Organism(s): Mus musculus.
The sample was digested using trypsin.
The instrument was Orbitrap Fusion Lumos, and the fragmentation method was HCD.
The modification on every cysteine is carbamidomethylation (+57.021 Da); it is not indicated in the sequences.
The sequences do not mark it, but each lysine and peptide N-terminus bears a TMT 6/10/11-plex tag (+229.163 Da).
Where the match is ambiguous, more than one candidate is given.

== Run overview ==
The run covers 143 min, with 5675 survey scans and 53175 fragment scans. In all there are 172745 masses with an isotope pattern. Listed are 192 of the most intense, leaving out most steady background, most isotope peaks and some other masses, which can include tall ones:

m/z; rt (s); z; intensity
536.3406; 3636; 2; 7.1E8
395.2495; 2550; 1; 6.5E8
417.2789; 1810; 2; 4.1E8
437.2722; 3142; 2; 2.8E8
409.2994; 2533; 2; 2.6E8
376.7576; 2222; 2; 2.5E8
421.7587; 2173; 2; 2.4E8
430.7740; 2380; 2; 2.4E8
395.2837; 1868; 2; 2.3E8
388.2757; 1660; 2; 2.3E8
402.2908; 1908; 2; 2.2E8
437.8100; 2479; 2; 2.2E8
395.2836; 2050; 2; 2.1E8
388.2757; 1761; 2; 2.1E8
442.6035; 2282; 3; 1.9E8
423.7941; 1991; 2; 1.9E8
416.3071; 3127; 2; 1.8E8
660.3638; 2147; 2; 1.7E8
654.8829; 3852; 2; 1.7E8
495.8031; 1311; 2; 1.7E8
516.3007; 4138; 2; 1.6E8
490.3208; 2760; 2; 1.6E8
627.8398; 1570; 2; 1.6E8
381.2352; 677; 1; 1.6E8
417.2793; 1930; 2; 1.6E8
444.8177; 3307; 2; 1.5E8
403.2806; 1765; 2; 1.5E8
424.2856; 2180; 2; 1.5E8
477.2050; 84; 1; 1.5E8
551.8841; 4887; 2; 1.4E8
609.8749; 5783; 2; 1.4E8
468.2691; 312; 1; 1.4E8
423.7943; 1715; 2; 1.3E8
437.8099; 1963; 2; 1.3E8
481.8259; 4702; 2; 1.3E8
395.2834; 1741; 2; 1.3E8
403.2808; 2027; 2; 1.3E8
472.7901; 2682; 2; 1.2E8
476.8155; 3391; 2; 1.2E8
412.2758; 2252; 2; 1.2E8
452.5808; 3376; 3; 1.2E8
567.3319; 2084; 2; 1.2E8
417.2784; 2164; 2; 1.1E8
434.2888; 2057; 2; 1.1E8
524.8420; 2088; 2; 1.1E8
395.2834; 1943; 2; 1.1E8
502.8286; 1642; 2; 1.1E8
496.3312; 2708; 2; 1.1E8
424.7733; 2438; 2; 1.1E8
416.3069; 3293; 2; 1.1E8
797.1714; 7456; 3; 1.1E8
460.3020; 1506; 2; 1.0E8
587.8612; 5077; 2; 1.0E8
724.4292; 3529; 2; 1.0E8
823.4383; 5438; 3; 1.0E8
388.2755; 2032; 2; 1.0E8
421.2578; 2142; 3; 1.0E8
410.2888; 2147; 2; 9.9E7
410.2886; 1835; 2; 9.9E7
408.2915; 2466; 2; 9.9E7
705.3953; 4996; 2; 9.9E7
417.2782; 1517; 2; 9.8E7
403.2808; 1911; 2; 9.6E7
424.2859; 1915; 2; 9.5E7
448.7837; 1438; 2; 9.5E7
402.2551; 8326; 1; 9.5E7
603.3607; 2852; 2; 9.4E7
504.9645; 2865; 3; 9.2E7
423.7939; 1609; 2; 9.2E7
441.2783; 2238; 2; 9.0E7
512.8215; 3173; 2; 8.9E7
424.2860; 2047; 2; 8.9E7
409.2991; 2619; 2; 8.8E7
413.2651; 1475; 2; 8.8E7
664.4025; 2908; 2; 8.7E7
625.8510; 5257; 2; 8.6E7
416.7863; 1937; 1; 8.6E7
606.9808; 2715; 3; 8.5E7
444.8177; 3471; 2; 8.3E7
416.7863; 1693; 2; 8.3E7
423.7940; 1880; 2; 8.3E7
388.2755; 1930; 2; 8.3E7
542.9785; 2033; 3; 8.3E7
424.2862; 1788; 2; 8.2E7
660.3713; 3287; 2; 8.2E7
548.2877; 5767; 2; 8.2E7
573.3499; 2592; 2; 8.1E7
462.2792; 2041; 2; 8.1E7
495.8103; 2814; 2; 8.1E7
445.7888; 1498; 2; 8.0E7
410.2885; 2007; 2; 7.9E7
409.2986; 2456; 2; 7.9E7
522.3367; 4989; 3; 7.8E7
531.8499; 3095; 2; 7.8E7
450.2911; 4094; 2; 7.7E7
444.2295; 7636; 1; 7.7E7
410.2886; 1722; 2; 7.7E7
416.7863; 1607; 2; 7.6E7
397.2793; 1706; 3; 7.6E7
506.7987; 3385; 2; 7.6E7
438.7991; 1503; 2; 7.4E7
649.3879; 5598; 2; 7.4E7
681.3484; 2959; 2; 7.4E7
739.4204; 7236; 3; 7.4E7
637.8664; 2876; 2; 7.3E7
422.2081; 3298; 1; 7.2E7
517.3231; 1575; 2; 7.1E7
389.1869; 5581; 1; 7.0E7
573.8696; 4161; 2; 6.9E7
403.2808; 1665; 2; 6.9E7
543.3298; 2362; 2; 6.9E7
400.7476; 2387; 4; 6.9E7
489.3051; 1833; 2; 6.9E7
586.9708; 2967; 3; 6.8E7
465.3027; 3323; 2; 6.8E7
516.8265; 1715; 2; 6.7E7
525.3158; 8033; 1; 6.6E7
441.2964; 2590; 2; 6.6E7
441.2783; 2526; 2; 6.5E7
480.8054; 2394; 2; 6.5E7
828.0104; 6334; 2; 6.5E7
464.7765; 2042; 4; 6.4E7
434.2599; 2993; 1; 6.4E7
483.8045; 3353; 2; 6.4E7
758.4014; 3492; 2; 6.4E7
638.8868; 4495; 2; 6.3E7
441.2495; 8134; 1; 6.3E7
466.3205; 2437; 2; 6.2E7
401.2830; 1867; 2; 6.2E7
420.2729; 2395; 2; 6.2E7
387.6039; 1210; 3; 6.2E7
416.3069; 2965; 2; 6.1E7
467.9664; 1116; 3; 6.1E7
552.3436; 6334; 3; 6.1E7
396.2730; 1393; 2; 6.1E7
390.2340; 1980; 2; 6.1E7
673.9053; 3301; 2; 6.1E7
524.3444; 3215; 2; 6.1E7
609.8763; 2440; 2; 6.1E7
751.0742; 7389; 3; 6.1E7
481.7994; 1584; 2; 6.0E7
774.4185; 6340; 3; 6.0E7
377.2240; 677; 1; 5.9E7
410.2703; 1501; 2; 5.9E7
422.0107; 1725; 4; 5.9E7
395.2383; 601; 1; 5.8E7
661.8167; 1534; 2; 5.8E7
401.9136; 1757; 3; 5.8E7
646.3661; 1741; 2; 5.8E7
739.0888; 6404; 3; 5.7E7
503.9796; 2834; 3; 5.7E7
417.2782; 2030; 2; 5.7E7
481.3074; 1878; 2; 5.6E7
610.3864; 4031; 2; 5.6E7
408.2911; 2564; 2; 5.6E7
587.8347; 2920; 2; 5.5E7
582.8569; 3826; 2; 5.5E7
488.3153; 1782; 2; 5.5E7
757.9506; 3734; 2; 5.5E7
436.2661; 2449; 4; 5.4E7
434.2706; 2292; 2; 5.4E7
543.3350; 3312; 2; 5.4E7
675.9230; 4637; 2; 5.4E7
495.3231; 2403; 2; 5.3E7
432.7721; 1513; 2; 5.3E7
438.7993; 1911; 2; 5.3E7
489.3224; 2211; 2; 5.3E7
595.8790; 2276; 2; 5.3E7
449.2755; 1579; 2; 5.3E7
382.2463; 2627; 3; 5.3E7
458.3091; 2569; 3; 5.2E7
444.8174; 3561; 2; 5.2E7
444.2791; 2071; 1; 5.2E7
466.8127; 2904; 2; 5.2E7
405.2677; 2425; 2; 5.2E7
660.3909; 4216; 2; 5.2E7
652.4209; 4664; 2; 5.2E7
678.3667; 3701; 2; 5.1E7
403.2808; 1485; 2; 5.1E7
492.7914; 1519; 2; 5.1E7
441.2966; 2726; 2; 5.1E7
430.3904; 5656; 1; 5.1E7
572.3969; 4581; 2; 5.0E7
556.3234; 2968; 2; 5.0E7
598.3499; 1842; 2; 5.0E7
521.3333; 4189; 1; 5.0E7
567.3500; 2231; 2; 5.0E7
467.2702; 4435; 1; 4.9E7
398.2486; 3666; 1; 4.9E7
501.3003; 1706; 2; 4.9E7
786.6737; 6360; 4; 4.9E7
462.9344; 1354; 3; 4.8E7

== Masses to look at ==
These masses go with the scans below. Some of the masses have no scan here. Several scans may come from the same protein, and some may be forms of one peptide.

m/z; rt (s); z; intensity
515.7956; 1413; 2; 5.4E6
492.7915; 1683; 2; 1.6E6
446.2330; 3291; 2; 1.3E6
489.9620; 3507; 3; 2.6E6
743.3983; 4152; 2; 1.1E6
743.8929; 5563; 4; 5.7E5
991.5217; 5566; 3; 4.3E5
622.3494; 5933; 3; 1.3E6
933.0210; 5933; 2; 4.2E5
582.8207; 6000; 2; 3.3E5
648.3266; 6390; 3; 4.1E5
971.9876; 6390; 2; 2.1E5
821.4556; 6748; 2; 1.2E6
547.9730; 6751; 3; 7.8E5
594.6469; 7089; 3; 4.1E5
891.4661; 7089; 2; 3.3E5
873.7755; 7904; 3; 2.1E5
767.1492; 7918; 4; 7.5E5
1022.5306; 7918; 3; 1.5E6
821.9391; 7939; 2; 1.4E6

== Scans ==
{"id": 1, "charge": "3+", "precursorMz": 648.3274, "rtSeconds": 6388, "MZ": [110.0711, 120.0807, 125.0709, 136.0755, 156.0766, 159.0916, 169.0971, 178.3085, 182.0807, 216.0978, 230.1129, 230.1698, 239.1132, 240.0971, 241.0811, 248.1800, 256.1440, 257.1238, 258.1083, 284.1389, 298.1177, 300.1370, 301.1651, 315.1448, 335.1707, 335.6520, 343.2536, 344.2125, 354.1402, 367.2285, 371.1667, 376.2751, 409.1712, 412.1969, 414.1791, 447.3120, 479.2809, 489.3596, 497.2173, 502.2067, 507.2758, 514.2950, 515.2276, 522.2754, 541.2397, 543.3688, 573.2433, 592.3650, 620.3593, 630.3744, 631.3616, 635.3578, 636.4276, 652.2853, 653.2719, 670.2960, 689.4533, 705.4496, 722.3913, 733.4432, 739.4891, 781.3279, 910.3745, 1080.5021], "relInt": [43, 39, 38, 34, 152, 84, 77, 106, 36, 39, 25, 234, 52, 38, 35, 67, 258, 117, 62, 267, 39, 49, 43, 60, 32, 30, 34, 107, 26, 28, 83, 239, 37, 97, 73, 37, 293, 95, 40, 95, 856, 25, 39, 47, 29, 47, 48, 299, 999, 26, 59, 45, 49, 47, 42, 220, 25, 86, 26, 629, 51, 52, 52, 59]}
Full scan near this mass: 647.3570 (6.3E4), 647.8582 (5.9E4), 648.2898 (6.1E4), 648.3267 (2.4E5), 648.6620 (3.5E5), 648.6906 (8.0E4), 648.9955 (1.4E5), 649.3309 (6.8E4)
Suggested sequence: GGYILPWQEPAMNTH (0.99)
Ions assigned: [(620.3593, "b4"), (507.2758, "b3"), (733.4432, "b5"), (592.3650, "a4"), (479.2809, "a3"), (284.1389, "int PW"), (256.1440, "int PW-CO"), (230.1698, "whole tag"), (670.2960, "y6"), (156.0766, "y1"), (257.1238, "y2"), (344.2125, "b2"), (412.1969, "int PWQ"), (502.2067, "y4"), (705.4496, "a5"), (159.0916, "imm W"), (371.1667, "y3"), (169.0971, "int PA"), (414.1791, "int PAMN"), (258.1083, "int QE"), (315.1448, "int WQ"), (781.3279, "y7-H2O"), (239.1132, "y2-H2O"), (910.3745, "y8-NH3"), (300.1370, "int PAM"), (573.2433, "y5"), (652.2853, "y6-H2O"), (110.0711, "imm H"), (653.2719, "y6-NH3"), (216.0978, "int NT"), (515.2276, "int PAMNT"), (240.0971, "int QE-H2O"), (136.0755, "imm Y"), (335.6520, "y6^2"), (541.2397, "int PWQE"), (354.1402, "y3-NH3"), (230.1129, "int QE-CO")]

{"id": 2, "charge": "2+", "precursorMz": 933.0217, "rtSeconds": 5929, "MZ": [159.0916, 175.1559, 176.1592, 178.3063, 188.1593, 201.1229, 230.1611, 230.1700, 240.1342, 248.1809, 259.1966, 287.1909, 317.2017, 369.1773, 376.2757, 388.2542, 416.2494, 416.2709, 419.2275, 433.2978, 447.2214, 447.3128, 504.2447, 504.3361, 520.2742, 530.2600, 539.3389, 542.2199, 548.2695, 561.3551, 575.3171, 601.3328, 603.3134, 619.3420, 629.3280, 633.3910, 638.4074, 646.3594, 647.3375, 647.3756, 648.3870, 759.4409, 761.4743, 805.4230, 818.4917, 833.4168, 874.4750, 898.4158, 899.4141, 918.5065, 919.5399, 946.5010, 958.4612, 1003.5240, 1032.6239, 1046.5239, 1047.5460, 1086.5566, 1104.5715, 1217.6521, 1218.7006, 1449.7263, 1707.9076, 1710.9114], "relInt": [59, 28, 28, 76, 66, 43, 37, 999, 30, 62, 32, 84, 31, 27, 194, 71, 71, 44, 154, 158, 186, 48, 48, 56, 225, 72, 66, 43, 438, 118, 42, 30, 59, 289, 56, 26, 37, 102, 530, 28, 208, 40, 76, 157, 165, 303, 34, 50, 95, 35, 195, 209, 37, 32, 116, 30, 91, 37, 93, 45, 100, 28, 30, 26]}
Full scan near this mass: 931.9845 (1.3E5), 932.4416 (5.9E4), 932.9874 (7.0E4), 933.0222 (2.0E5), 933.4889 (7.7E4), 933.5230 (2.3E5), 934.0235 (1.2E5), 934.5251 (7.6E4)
Suggested sequence: GCTVWLTGLSGAGK (0.99)
Ions assigned: [(230.1700, "whole tag"), (647.3375, "b4"), (548.2695, "b3"), (833.4168, "b5"), (619.3420, "a4"), (520.2742, "a3"), (946.5010, "b6"), (648.3870, "y5"), (919.5399, "y8"), (376.2757, "y1"), (447.2214, "b2"), (818.4917, "y7"), (433.2978, "y2"), (805.4230, "a5"), (419.2275, "a2"), (561.3551, "y4"), (1032.6239, "y9"), (1218.7006, "y10"), (1104.5715, "b8"), (1047.5460, "b7"), (287.1909, "b1"), (761.4743, "y6"), (530.2600, "b3-H2O"), (159.0916, "imm W"), (629.3280, "b4-H2O"), (504.3361, "y3"), (1217.6521, "b9"), (416.2709, "y2-NH3"), (201.1229, "int TV"), (1086.5566, "b8-H2O"), (918.5065, "a6"), (259.1966, "a1")]

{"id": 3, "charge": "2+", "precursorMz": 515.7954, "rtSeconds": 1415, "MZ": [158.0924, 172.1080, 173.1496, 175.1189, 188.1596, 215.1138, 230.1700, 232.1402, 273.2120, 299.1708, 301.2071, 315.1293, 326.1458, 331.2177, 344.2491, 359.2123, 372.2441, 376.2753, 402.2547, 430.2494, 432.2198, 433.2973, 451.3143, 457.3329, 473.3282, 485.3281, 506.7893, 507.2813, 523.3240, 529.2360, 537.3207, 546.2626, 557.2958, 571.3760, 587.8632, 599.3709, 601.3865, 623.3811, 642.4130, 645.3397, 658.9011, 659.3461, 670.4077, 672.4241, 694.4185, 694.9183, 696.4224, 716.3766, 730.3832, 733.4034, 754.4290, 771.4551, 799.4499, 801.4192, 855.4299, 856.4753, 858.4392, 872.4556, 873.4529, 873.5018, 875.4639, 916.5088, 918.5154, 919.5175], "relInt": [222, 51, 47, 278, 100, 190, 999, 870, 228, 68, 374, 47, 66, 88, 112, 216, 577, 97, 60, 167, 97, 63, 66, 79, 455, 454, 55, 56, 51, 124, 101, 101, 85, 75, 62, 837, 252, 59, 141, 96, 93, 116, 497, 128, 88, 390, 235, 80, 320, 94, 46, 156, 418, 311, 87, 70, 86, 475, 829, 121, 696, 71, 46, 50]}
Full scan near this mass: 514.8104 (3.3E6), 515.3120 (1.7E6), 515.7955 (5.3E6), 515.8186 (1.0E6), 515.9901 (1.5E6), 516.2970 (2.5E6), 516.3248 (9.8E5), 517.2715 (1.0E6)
Suggested sequence: AALNAEGR (0.99)
Ions assigned: [(230.1700, "whole tag"), (232.1402, "y2"), (599.3709, "b4"), (372.2441, "b2"), (670.4077, "b5"), (485.3281, "b3"), (799.4499, "b6"), (301.2071, "b1"), (730.3832, "y7"), (175.1189, "y1"), (273.2120, "a1"), (158.0924, "y1-NH3"), (215.1138, "y2-NH3"), (771.4551, "a6"), (642.4130, "a5"), (529.2360, "y5-NH3"), (659.3461, "y6"), (344.2491, "a2"), (546.2626, "y5"), (432.2198, "y4"), (457.3329, "a3"), (571.3760, "a4"), (856.4753, "b7"), (299.1708, "int ALN"), (507.2813, "precursor-NH3^2"), (506.7893, "precursor-H2O^2"), (315.1293, "int NAE")]

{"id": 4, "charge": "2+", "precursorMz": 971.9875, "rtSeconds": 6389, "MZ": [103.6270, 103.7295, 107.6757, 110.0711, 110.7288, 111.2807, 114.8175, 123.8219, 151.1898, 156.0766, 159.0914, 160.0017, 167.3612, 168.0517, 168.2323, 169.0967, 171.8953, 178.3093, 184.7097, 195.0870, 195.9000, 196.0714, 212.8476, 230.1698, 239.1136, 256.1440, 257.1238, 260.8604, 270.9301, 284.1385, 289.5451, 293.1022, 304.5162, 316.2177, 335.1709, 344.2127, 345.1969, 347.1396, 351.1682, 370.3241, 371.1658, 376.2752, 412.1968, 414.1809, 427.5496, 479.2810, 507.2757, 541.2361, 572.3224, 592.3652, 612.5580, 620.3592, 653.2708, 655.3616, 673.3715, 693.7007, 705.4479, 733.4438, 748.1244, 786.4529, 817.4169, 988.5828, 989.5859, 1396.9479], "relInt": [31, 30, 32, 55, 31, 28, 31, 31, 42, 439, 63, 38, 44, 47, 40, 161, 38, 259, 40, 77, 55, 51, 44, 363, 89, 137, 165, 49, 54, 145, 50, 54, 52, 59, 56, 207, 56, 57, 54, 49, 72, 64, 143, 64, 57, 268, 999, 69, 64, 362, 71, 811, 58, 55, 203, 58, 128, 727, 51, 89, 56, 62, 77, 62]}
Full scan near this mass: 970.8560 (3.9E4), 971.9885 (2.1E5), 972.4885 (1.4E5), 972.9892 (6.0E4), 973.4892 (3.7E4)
The same neutral mass as scan 1, at another charge and at about the same time. The peaks in common include that scan's b2, b3, b4, b5, y1, y2 and y3.
Suggested sequence: GGYILPWQEPAMNTH (0.99)
Ions assigned: [(507.2757, "b3"), (620.3592, "b4"), (733.4438, "b5"), (156.0766, "y1"), (230.1698, "whole tag"), (592.3652, "a4"), (479.2810, "a3"), (344.2127, "b2"), (257.1238, "y2"), (169.0967, "int PA"), (284.1385, "int PW"), (412.1968, "int PWQ"), (256.1440, "int PW-CO"), (705.4479, "a5"), (239.1136, "y2-H2O"), (371.1658, "y3"), (541.2361, "int PWQE"), (414.1809, "int PAMN"), (159.0914, "imm W"), (316.2177, "a2"), (653.2708, "y6-NH3"), (347.1396, "int MNT"), (110.0711, "imm H")]

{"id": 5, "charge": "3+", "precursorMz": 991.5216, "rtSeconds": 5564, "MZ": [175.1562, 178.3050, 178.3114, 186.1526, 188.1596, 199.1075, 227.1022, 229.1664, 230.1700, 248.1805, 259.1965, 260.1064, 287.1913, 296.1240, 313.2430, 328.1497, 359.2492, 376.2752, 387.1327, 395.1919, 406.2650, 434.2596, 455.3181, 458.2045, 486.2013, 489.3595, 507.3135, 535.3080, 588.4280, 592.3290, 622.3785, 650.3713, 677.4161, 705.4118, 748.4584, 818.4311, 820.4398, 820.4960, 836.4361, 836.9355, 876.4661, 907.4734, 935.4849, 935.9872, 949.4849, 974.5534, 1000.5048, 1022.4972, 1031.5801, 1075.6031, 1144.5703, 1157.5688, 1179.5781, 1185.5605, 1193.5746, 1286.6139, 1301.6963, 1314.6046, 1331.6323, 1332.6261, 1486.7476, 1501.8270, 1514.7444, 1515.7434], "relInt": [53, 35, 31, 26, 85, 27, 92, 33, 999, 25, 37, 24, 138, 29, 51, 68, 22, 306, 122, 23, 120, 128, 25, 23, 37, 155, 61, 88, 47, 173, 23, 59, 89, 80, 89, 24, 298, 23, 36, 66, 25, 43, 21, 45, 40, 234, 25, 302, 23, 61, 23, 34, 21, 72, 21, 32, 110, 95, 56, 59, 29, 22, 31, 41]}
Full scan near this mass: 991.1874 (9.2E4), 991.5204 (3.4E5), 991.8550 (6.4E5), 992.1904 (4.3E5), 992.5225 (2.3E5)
Suggested sequence: GFTGIDSDYEKPETPECVLK (0.99)
Ions assigned: [(230.1700, "whole tag"), (376.2752, "y1"), (1022.4972, "b8"), (820.4398, "b6"), (974.5534, "y6"), (592.3290, "b4"), (489.3595, "y2"), (287.1913, "b1"), (434.2596, "b2"), (387.1327, "int PEC"), (406.2650, "a2"), (1301.6963, "y9"), (1314.6046, "b10"), (227.1022, "int PE"), (677.4161, "a5"), (748.4584, "y4"), (535.3080, "b3"), (705.4118, "b5"), (1185.5605, "b9"), (328.1497, "int PET"), (836.9355, "b11^2 13C"), (1075.6031, "y7"), (507.3135, "a3"), (650.3713, "int YEK"), (588.4280, "y3"), (907.4734, "b7"), (949.4849, "b13^2"), (259.1965, "a1"), (486.2013, "int PECV"), (836.4361, "b11^2"), (1157.5688, "a9"), (1286.6139, "a10"), (199.1075, "int TP"), (455.3181, "int KP"), (260.1064, "int CV"), (359.2492, "y1-NH3")]

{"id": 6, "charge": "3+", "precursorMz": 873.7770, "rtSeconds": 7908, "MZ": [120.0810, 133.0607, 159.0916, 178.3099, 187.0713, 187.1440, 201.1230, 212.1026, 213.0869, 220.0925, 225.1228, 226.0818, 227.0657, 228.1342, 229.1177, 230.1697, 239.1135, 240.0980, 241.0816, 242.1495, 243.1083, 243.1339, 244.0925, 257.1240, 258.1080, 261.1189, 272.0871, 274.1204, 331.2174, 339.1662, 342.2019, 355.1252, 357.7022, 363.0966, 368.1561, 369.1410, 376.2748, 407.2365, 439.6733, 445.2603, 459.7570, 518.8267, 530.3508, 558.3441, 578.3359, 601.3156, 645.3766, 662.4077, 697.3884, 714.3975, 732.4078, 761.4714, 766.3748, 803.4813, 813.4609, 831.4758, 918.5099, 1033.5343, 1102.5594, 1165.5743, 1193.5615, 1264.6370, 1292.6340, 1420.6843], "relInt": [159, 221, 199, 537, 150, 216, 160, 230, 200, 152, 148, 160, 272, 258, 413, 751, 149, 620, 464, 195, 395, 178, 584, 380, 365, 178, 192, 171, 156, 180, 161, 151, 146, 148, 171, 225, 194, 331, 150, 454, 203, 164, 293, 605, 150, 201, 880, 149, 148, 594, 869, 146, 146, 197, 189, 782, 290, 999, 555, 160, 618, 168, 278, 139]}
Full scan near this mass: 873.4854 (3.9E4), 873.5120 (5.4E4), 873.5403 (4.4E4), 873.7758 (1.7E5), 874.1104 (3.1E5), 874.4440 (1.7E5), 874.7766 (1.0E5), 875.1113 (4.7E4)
Suggested sequence: TNLSSVSDCVQQVVELLQEQN (0.99)
Ions assigned: [(1033.5343, "b8"), (645.3766, "b4"), (732.4078, "b5"), (831.4758, "b6"), (230.1697, "whole tag"), (240.0980, "int QE-H2O"), (1193.5615, "b9"), (558.3441, "b3"), (714.3975, "b5-H2O"), (244.0925, "y2-NH3"), (445.2603, "b2"), (229.1177, "int VE"), (243.1083, "y2-H2O"), (257.1240, "int QQ"), (258.1080, "int QE"), (530.3508, "a3"), (918.5099, "b7"), (1292.6340, "b10"), (228.1342, "int NL"), (133.0607, "y1"), (803.4813, "a6"), (242.1495, "int LQ"), (813.4609, "b6-H2O"), (261.1189, "y2"), (243.1339, "int EL"), (1264.6370, "a10"), (342.2019, "int VEL"), (1165.5743, "a9"), (201.1230, "int LS"), (331.2174, "b1"), (363.0966, "int SDC"), (225.1228, "int EL-H2O"), (1420.6843, "b11")]

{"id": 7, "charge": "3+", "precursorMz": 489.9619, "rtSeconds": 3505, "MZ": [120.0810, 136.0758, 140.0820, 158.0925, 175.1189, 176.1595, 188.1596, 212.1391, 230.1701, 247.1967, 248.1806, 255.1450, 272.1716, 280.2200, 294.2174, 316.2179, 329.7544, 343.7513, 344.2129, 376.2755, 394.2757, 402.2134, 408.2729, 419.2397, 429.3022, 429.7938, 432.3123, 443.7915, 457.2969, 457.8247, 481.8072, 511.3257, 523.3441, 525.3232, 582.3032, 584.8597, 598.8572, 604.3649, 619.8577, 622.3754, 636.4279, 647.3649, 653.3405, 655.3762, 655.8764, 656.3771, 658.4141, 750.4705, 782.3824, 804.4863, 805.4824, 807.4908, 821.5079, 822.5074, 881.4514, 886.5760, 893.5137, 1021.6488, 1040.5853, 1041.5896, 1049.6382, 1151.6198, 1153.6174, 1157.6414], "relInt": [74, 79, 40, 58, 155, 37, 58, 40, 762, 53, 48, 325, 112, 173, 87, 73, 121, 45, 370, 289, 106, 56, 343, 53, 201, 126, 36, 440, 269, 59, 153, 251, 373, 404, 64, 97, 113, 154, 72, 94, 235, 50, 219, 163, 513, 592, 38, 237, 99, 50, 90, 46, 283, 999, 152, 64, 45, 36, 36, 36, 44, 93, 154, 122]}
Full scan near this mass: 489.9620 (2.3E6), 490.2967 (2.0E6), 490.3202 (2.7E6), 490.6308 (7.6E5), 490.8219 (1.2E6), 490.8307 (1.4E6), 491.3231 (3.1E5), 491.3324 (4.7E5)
Suggested sequence: KVEAYFPR (0.99)
Ions assigned: [(230.1701, "whole tag"), (443.7915, "b4^2"), (525.3232, "b5^2"), (408.2729, "b3^2"), (255.1450, "y2-NH3"), (653.3405, "y5"), (175.1189, "y1"), (881.4514, "y7"), (598.8572, "b6^2"), (272.1716, "y2"), (782.3824, "y6"), (294.2174, "b1^2"), (136.0758, "imm Y"), (120.0810, "imm F"), (582.3032, "y4"), (886.5760, "b4"), (158.0925, "y1-NH3"), (402.2134, "y3-NH3"), (419.2397, "y3"), (343.7513, "b2^2"), (1049.6382, "b5"), (1021.6488, "a5")]

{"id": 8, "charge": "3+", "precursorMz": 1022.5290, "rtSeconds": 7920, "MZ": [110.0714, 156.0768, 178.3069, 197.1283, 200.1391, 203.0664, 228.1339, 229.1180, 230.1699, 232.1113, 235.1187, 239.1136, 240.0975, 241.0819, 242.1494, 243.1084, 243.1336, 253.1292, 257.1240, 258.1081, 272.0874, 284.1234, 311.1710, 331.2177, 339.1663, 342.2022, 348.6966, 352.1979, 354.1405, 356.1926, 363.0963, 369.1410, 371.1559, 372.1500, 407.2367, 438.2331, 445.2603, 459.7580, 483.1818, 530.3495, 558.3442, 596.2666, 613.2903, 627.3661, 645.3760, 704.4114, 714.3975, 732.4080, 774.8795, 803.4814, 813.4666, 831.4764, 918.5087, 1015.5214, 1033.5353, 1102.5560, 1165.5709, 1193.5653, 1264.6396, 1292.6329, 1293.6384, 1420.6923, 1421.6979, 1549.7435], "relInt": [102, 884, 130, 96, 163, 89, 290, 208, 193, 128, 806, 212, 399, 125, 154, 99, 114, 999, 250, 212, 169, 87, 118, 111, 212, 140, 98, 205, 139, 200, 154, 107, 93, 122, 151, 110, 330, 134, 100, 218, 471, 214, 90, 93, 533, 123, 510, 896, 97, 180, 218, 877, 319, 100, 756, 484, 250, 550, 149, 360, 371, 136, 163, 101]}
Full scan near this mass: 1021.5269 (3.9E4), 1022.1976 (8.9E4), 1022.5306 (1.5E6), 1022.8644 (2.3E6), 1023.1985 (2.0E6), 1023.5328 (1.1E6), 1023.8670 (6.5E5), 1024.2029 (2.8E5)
Compared with scan 6, this peptide measures about 446.26 Da heavier. The peaks in common include that scan's b4, b5, b6, b7, b8, b9, b10 and b11.
Suggested sequence: TNLSSVSDCVQQVVELLQEQNIVPH (0.99)
Ions assigned: [(253.1292, "y2"), (732.4080, "b5"), (156.0768, "y1"), (831.4764, "b6"), (235.1187, "y2-H2O"), (1033.5353, "b8"), (1193.5653, "b9"), (645.3760, "b4"), (714.3975, "b5-H2O"), (558.3442, "b3"), (240.0975, "int QE-H2O"), (1293.6384, "b10 13C"), (1292.6329, "b10"), (445.2603, "b2"), (918.5087, "b7"), (228.1339, "int NL"), (1165.5709, "a9"), (257.1240, "int QQ"), (813.4666, "b6-H2O"), (530.3495, "a3"), (258.1081, "int QE"), (229.1180, "int VE"), (352.1979, "y3"), (356.1926, "int VQQ"), (230.1699, "whole tag"), (803.4814, "a6"), (200.1391, "int NL-CO"), (1421.6979, "b11 13C"), (363.0963, "int SDC"), (242.1494, "int LQ"), (1264.6396, "a10"), (342.2022, "int VEL"), (354.1405, "int EQN-H2O"), (1420.6923, "b11"), (704.4114, "a5"), (372.1500, "int EQN"), (243.1336, "int EL"), (331.2177, "b1"), (110.0714, "imm H"), (1015.5214, "b8-H2O"), (243.1084, "int QN"), (197.1283, "int VP"), (627.3661, "b4-H2O"), (203.0664, "int SD")]

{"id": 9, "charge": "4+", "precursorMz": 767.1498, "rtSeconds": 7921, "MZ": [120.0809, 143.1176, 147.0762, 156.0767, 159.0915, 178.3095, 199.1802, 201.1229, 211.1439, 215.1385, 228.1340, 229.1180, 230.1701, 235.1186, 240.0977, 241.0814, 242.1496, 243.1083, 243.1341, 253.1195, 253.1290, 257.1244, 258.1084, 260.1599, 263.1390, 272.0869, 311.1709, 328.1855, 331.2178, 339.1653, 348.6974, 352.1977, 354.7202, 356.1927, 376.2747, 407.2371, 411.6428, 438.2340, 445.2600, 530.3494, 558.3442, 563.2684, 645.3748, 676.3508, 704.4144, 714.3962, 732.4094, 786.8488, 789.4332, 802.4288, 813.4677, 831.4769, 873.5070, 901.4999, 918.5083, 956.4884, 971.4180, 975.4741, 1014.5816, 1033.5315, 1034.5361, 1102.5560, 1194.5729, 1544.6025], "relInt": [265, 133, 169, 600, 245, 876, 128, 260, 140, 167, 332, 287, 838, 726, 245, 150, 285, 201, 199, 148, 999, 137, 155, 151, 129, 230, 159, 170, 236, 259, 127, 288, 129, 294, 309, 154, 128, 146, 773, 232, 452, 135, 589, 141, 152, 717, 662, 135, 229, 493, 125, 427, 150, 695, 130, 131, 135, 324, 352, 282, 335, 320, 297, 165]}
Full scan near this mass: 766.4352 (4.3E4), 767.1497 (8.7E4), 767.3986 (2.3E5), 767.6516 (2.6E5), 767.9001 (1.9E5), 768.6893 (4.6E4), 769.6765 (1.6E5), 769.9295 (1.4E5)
The same neutral mass as scan 8, at another charge and at about the same time. Recurring here: scan 8's b4, b5, b6, b7, b8, y1, y2 and y3.
Suggested sequence: TNLSSVSDCVQQVVELLQEQNIVPH (0.90)
Ions assigned: [(253.1290, "y2"), (230.1701, "whole tag"), (445.2600, "b2"), (235.1186, "y2-H2O"), (714.3962, "b5-H2O"), (732.4094, "b5"), (156.0767, "y1"), (645.3748, "b4"), (558.3442, "b3"), (831.4769, "b6"), (1034.5361, "b8 13C"), (356.1927, "int VQQ"), (352.1977, "y3"), (1033.5315, "b8"), (331.2178, "b1"), (530.3494, "a3"), (328.1855, "int VVE"), (704.4144, "a5"), (918.5083, "b7"), (813.4677, "b6-H2O")]

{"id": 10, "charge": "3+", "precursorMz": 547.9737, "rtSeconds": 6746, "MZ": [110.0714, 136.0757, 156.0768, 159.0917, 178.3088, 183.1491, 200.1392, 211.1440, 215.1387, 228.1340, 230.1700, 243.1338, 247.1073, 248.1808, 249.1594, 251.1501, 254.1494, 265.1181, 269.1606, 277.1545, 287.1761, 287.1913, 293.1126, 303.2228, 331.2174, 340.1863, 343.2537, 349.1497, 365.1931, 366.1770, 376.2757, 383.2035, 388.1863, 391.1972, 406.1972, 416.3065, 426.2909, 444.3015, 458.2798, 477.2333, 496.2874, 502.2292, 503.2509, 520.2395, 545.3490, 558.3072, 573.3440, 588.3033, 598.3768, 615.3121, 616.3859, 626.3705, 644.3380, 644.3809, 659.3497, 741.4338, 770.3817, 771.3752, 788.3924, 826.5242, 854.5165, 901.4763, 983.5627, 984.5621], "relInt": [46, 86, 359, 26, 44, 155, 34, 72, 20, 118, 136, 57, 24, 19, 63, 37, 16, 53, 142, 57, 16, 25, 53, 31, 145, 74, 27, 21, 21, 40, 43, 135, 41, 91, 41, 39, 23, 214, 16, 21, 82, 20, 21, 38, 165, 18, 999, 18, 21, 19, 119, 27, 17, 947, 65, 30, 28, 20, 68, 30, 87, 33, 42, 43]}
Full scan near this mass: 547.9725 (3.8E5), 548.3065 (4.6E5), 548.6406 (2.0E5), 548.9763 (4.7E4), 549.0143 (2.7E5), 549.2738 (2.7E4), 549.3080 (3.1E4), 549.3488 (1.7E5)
Suggested sequence: TLEAPLEYINLH (0.99)
Ions assigned: [(573.3440, "b3"), (644.3809, "b4"), (156.0768, "y1"), (444.3015, "b2"), (545.3490, "a3"), (183.1491, "int PL-CO"), (331.2174, "b1"), (269.1606, "y2"), (230.1700, "whole tag"), (383.2035, "y3"), (616.3859, "a4"), (228.1340, "int IN"), (391.1972, "int YIN"), (854.5165, "b6"), (136.0757, "imm Y"), (496.2874, "y4"), (340.1863, "int PLE"), (211.1440, "int PL"), (788.3924, "y6"), (659.3497, "y5"), (249.1594, "int YI-CO"), (277.1545, "int YI"), (243.1338, "int LE"), (265.1181, "int EY-CO"), (293.1126, "int EY"), (110.0714, "imm H"), (984.5621, "b7 13C"), (983.5627, "b7"), (388.1863, "int LEY-H2O"), (406.1972, "int LEY"), (366.1770, "y3-NH3"), (416.3065, "a2"), (520.2395, "int EYIN"), (251.1501, "y2-H2O"), (200.1392, "int IN-CO"), (901.4763, "y7"), (303.2228, "a1"), (741.4338, "b5"), (826.5242, "a6"), (770.3817, "y6-H2O"), (626.3705, "b4-H2O"), (426.2909, "b2-H2O"), (503.2509, "int PLEY"), (365.1931, "y3-H2O"), (215.1387, "int LE-CO")]

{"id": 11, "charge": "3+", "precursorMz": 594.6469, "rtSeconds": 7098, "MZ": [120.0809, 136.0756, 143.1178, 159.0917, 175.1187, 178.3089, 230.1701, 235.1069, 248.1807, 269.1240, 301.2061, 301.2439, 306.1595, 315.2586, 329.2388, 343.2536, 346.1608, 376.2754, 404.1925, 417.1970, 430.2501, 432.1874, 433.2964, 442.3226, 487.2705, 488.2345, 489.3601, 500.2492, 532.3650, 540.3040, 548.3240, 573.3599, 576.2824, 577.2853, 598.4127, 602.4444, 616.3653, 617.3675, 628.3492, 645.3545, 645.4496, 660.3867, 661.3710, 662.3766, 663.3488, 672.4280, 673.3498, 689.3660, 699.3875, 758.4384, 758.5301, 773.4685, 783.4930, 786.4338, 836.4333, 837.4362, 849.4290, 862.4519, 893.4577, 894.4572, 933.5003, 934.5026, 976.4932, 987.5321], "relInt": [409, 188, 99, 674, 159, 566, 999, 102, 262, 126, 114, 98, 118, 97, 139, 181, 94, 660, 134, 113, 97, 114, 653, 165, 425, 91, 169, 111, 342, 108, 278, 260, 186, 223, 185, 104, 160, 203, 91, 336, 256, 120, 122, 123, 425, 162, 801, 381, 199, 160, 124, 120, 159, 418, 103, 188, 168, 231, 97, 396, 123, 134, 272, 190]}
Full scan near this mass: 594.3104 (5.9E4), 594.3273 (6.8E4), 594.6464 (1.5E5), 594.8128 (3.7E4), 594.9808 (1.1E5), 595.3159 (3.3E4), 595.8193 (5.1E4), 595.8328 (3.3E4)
Suggested sequence: AEGWLFWDDGK (0.99)
Ions assigned: [(230.1701, "whole tag"), (673.3498, "b4"), (159.0917, "imm W"), (376.2754, "y1"), (433.2964, "y2"), (487.2705, "b3"), (663.3488, "y4"), (786.4338, "b5"), (120.0809, "imm F"), (645.3545, "a4"), (548.3240, "y3"), (849.4290, "y5"), (758.4384, "a5"), (934.5026, "b6 13C"), (933.5003, "b6"), (301.2061, "b1"), (430.2501, "b2")]

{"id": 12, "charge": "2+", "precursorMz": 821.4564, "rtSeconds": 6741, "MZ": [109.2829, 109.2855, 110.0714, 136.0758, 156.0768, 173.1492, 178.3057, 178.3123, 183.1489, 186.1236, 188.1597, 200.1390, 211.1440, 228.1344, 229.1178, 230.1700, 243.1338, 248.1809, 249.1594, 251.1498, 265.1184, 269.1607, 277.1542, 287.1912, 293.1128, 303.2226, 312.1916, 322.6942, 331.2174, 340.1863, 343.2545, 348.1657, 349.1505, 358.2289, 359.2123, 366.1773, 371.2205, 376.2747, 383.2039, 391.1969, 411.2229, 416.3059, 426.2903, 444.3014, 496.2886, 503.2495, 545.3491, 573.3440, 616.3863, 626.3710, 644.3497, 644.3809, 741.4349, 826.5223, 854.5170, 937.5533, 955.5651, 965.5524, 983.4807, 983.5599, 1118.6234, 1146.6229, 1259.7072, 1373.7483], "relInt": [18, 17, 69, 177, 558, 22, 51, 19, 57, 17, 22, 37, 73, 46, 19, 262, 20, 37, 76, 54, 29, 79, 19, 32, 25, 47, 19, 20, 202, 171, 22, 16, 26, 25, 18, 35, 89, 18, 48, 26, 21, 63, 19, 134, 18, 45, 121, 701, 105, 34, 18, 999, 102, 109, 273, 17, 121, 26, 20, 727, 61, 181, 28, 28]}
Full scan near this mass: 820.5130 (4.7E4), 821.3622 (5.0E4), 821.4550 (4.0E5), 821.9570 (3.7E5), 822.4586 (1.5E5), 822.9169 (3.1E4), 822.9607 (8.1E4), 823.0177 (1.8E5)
The same neutral mass as scan 10, in a different charge state and at about the same time. Shared peaks include that scan's b4, b5, b6, b7, y1, y2, y3 and y4.
Suggested sequence: TLEAPLEYINLH (0.99)
Ions assigned: [(644.3809, "b4"), (983.5599, "b7"), (573.3440, "b3"), (156.0768, "y1"), (854.5170, "b6"), (230.1700, "whole tag"), (331.2174, "b1"), (1146.6229, "b8"), (136.0758, "imm Y"), (340.1863, "int PLE"), (444.3014, "b2"), (955.5651, "a7"), (545.3491, "a3"), (826.5223, "a6"), (616.3863, "a4"), (741.4349, "b5"), (269.1607, "y2"), (249.1594, "int YI-CO"), (211.1440, "int PL"), (110.0714, "imm H"), (416.3059, "a2"), (1118.6234, "a8"), (183.1489, "int PL-CO"), (251.1498, "y2-H2O"), (383.2039, "y3"), (303.2226, "a1"), (228.1344, "int IN"), (503.2495, "int PLEY"), (200.1390, "int IN-CO"), (366.1773, "y3-NH3"), (626.3710, "b4-H2O"), (265.1184, "int EY-CO"), (1373.7483, "b10"), (1259.7072, "b9"), (965.5524, "b7-H2O"), (391.1969, "int YIN"), (293.1128, "int EY"), (411.2229, "int LEAP"), (243.1338, "int LE"), (277.1542, "int YI"), (426.2903, "b2-H2O"), (496.2886, "y4")]

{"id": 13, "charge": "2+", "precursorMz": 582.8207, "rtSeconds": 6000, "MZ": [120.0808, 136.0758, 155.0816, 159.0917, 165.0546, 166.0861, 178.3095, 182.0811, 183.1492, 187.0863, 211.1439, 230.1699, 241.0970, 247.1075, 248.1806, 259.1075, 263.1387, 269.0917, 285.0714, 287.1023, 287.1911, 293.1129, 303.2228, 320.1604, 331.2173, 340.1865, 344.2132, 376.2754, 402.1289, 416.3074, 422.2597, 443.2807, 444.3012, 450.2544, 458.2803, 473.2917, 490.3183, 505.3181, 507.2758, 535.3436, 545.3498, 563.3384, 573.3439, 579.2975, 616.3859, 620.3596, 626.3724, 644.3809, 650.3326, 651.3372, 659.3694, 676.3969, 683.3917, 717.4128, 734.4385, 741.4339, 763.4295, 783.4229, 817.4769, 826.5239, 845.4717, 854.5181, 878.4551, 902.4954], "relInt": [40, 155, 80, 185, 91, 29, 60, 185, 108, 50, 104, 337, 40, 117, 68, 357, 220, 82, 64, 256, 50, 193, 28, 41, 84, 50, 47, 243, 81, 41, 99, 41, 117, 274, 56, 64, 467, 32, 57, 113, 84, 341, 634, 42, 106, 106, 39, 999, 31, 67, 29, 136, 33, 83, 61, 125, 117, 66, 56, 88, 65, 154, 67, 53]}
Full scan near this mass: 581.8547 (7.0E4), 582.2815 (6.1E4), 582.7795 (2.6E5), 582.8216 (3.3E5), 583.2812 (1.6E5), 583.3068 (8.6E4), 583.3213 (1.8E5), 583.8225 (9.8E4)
Compared with scan 12, this peptide measures about 477.27 Da lighter. Shared peaks include scan 12's b1, b2, b3, b4, b5 and b6.
Suggested sequence: TLEAPLEY (0.99)
Ions assigned: [(644.3809, "b4"), (573.3439, "b3"), (230.1699, "whole tag"), (293.1129, "y2-H2O"), (182.0811, "y1"), (136.0758, "imm Y"), (854.5181, "b6"), (741.4339, "b5"), (444.3012, "b2"), (616.3859, "a4"), (826.5239, "a6"), (331.2173, "b1"), (545.3498, "a3"), (340.1865, "int PLE"), (416.3074, "a2"), (626.3724, "b4-H2O"), (303.2228, "a1")]

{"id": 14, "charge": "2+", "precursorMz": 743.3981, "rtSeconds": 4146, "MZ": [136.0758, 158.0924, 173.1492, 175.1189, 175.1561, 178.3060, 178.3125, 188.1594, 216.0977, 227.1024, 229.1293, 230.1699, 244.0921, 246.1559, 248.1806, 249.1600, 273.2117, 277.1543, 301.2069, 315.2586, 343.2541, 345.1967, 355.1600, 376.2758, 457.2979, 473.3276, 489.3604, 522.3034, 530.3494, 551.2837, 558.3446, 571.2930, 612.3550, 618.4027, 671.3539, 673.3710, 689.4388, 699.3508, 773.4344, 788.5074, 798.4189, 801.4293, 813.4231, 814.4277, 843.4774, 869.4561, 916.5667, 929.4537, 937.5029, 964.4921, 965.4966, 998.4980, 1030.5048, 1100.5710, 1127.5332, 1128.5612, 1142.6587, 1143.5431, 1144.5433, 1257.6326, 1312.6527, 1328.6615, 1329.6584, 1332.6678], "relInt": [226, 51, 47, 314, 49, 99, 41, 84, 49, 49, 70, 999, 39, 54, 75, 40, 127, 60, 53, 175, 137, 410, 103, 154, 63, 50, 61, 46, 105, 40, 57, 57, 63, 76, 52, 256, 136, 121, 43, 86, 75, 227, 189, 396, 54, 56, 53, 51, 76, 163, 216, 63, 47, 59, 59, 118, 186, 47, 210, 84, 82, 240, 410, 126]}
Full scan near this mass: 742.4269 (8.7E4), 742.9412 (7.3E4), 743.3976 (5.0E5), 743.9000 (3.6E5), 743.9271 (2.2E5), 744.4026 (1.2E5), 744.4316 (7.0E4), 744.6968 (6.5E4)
Suggested sequence: INTDQYYLAR (0.99)
Ions assigned: [(230.1699, "whole tag"), (175.1189, "y1"), (673.3710, "b4"), (801.4293, "b5"), (136.0758, "imm Y"), (813.4231, "y6"), (315.2586, "a1"), (964.4921, "b6"), (343.2541, "b1"), (530.3494, "a3"), (229.1293, "y2-NH3"), (457.2979, "b2"), (558.3446, "b3"), (246.1559, "y2"), (158.0924, "y1-NH3"), (1143.5431, "y9"), (522.3034, "y4"), (773.4344, "a5")]

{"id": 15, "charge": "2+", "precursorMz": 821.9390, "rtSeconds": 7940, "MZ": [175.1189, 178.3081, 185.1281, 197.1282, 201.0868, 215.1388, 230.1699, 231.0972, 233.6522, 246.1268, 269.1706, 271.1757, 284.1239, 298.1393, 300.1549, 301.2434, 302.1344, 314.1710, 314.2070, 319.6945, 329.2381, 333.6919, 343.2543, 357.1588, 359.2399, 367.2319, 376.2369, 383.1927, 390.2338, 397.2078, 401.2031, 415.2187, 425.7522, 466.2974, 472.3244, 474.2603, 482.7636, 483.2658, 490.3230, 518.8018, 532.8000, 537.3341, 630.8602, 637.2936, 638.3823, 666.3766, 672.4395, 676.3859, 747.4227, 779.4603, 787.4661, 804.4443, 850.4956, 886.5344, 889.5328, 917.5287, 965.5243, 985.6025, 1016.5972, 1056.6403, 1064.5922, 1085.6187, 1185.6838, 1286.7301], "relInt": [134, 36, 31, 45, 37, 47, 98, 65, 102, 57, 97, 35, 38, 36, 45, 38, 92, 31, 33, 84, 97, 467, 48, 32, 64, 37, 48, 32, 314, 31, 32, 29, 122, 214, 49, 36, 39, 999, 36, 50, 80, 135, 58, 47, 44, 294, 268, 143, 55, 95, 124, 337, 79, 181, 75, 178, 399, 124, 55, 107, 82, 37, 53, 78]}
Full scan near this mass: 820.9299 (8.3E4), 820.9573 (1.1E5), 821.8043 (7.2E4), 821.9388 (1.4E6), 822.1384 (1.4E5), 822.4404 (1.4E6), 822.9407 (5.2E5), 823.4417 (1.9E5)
Suggested sequence: LFADAGLVCITSF (0.80); another sequence or form (0.20)
Ions assigned: [(804.4443, "b6"), (917.5287, "b7"), (676.3859, "b4"), (230.1699, "whole tag"), (889.5328, "a7"), (1016.5972, "b8"), (747.4227, "b5"), (343.2543, "b1"), (490.3230, "b2")]

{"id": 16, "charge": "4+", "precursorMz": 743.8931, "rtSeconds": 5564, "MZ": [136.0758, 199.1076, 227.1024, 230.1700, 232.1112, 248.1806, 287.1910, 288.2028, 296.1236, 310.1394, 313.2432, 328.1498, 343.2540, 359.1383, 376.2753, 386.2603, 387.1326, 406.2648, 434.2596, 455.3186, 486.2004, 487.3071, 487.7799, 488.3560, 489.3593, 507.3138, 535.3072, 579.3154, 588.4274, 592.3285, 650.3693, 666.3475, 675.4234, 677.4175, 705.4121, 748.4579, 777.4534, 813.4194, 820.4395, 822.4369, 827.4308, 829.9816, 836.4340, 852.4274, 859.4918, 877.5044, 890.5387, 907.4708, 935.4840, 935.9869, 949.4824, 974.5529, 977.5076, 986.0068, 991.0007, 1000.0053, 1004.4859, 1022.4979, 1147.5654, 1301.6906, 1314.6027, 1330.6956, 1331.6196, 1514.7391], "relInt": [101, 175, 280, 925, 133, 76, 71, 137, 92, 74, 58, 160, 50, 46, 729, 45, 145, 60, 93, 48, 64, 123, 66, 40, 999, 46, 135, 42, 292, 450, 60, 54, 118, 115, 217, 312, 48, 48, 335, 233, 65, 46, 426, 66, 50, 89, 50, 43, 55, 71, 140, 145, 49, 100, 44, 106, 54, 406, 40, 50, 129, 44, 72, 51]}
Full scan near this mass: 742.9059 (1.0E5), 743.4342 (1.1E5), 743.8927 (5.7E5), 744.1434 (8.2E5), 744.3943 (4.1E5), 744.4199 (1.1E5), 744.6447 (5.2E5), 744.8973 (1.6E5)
Same neutral mass as scan 5, at another charge and at about the same time. Recurring here: that scan's b11^2, b13^2, y1, y2, y3, y4, y6 and y9.
Suggested sequence: GFTGIDSDYEKPETPECVLK (0.99)
Ions assigned: [(489.3593, "y2"), (230.1700, "whole tag"), (376.2753, "y1"), (592.3285, "b4"), (836.4340, "b11^2"), (1022.4979, "b8"), (820.4395, "b6"), (748.4579, "y4"), (588.4274, "y3"), (227.1024, "int PE"), (705.4121, "b5"), (199.1076, "int TP"), (328.1498, "int PET"), (974.5529, "y6"), (387.1326, "int PEC"), (949.4824, "b13^2"), (535.3072, "b3"), (1314.6027, "b10"), (487.3071, "int EK"), (677.4175, "a5"), (1000.0053, "b14^2"), (136.0758, "imm Y"), (434.2596, "b2"), (877.5044, "y5"), (310.1394, "int PET-H2O"), (287.1910, "b1"), (487.7799, "y6^2"), (827.4308, "b11-H2O^2"), (486.2004, "int PECV"), (650.3693, "int YEK"), (406.2648, "a2"), (1004.4859, "b8-H2O"), (1301.6906, "y9"), (859.4918, "y5-H2O"), (455.3186, "int KP"), (813.4194, "y17^3"), (829.9816, "y10^2"), (507.3138, "a3"), (991.0007, "b14-H2O^2"), (907.4708, "b7")]

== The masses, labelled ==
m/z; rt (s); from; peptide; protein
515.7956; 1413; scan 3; AALNAEGR; Mgam
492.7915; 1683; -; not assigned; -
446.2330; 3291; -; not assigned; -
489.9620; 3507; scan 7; KVEAYFPR; Mgam
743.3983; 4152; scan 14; INTDQYYLAR; Mgam
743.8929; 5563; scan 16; GFTGIDSDYEKPETPECVLK; Papss2
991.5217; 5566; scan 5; GFTGIDSDYEKPETPECVLK; Papss2
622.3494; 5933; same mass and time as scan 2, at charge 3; GCTVWLTGLSGAGK; Papss2 (or a close relative)
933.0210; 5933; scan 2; GCTVWLTGLSGAGK; Papss2 (or a close relative)
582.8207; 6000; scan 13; TLEAPLEY; Mgam
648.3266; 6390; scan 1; GGYILPWQEPAMNTH; Mgam
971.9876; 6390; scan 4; GGYILPWQEPAMNTH; Mgam
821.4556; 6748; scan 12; TLEAPLEYINLH; Mgam
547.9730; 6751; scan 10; TLEAPLEYINLH; Mgam
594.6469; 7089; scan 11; AEGWLFWDDGK; Mgam
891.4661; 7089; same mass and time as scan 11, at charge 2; AEGWLFWDDGK; Mgam
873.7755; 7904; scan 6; TNLSSVSDCVQQVVELLQEQN; Papss2
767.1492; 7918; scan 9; TNLSSVSDCVQQVVELLQEQNIVPH; Papss2
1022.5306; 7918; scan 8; TNLSSVSDCVQQVVELLQEQNIVPH; Papss2
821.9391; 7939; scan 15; LFADAGLVCITSF (uncertain); Papss2 (or a close relative), if the peptide is right

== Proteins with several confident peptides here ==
- Scans 1, 3, 4, 7, 10, 11, 12, 13 and 14: 7 peptides of Sucrase-isomaltase, intestinal (Mgam, A0A571BF69). These scans cover residues 3435-3442, 3462-3473, 3476-3490, 3501-3519 and 3521-3530 of its 3616 residues.
- Scans 2, 5, 6, 8, 9 and 16: 4 peptides of Bifunctional 3'-phosphoadenosine 5'-phosphosulfate synthase 2 (Papss2, O88428). These scans cover residues 43-56 and 175-219 of its 621 residues. 1 of the peptides could also come from a close relative. Scan 15 may belong here too.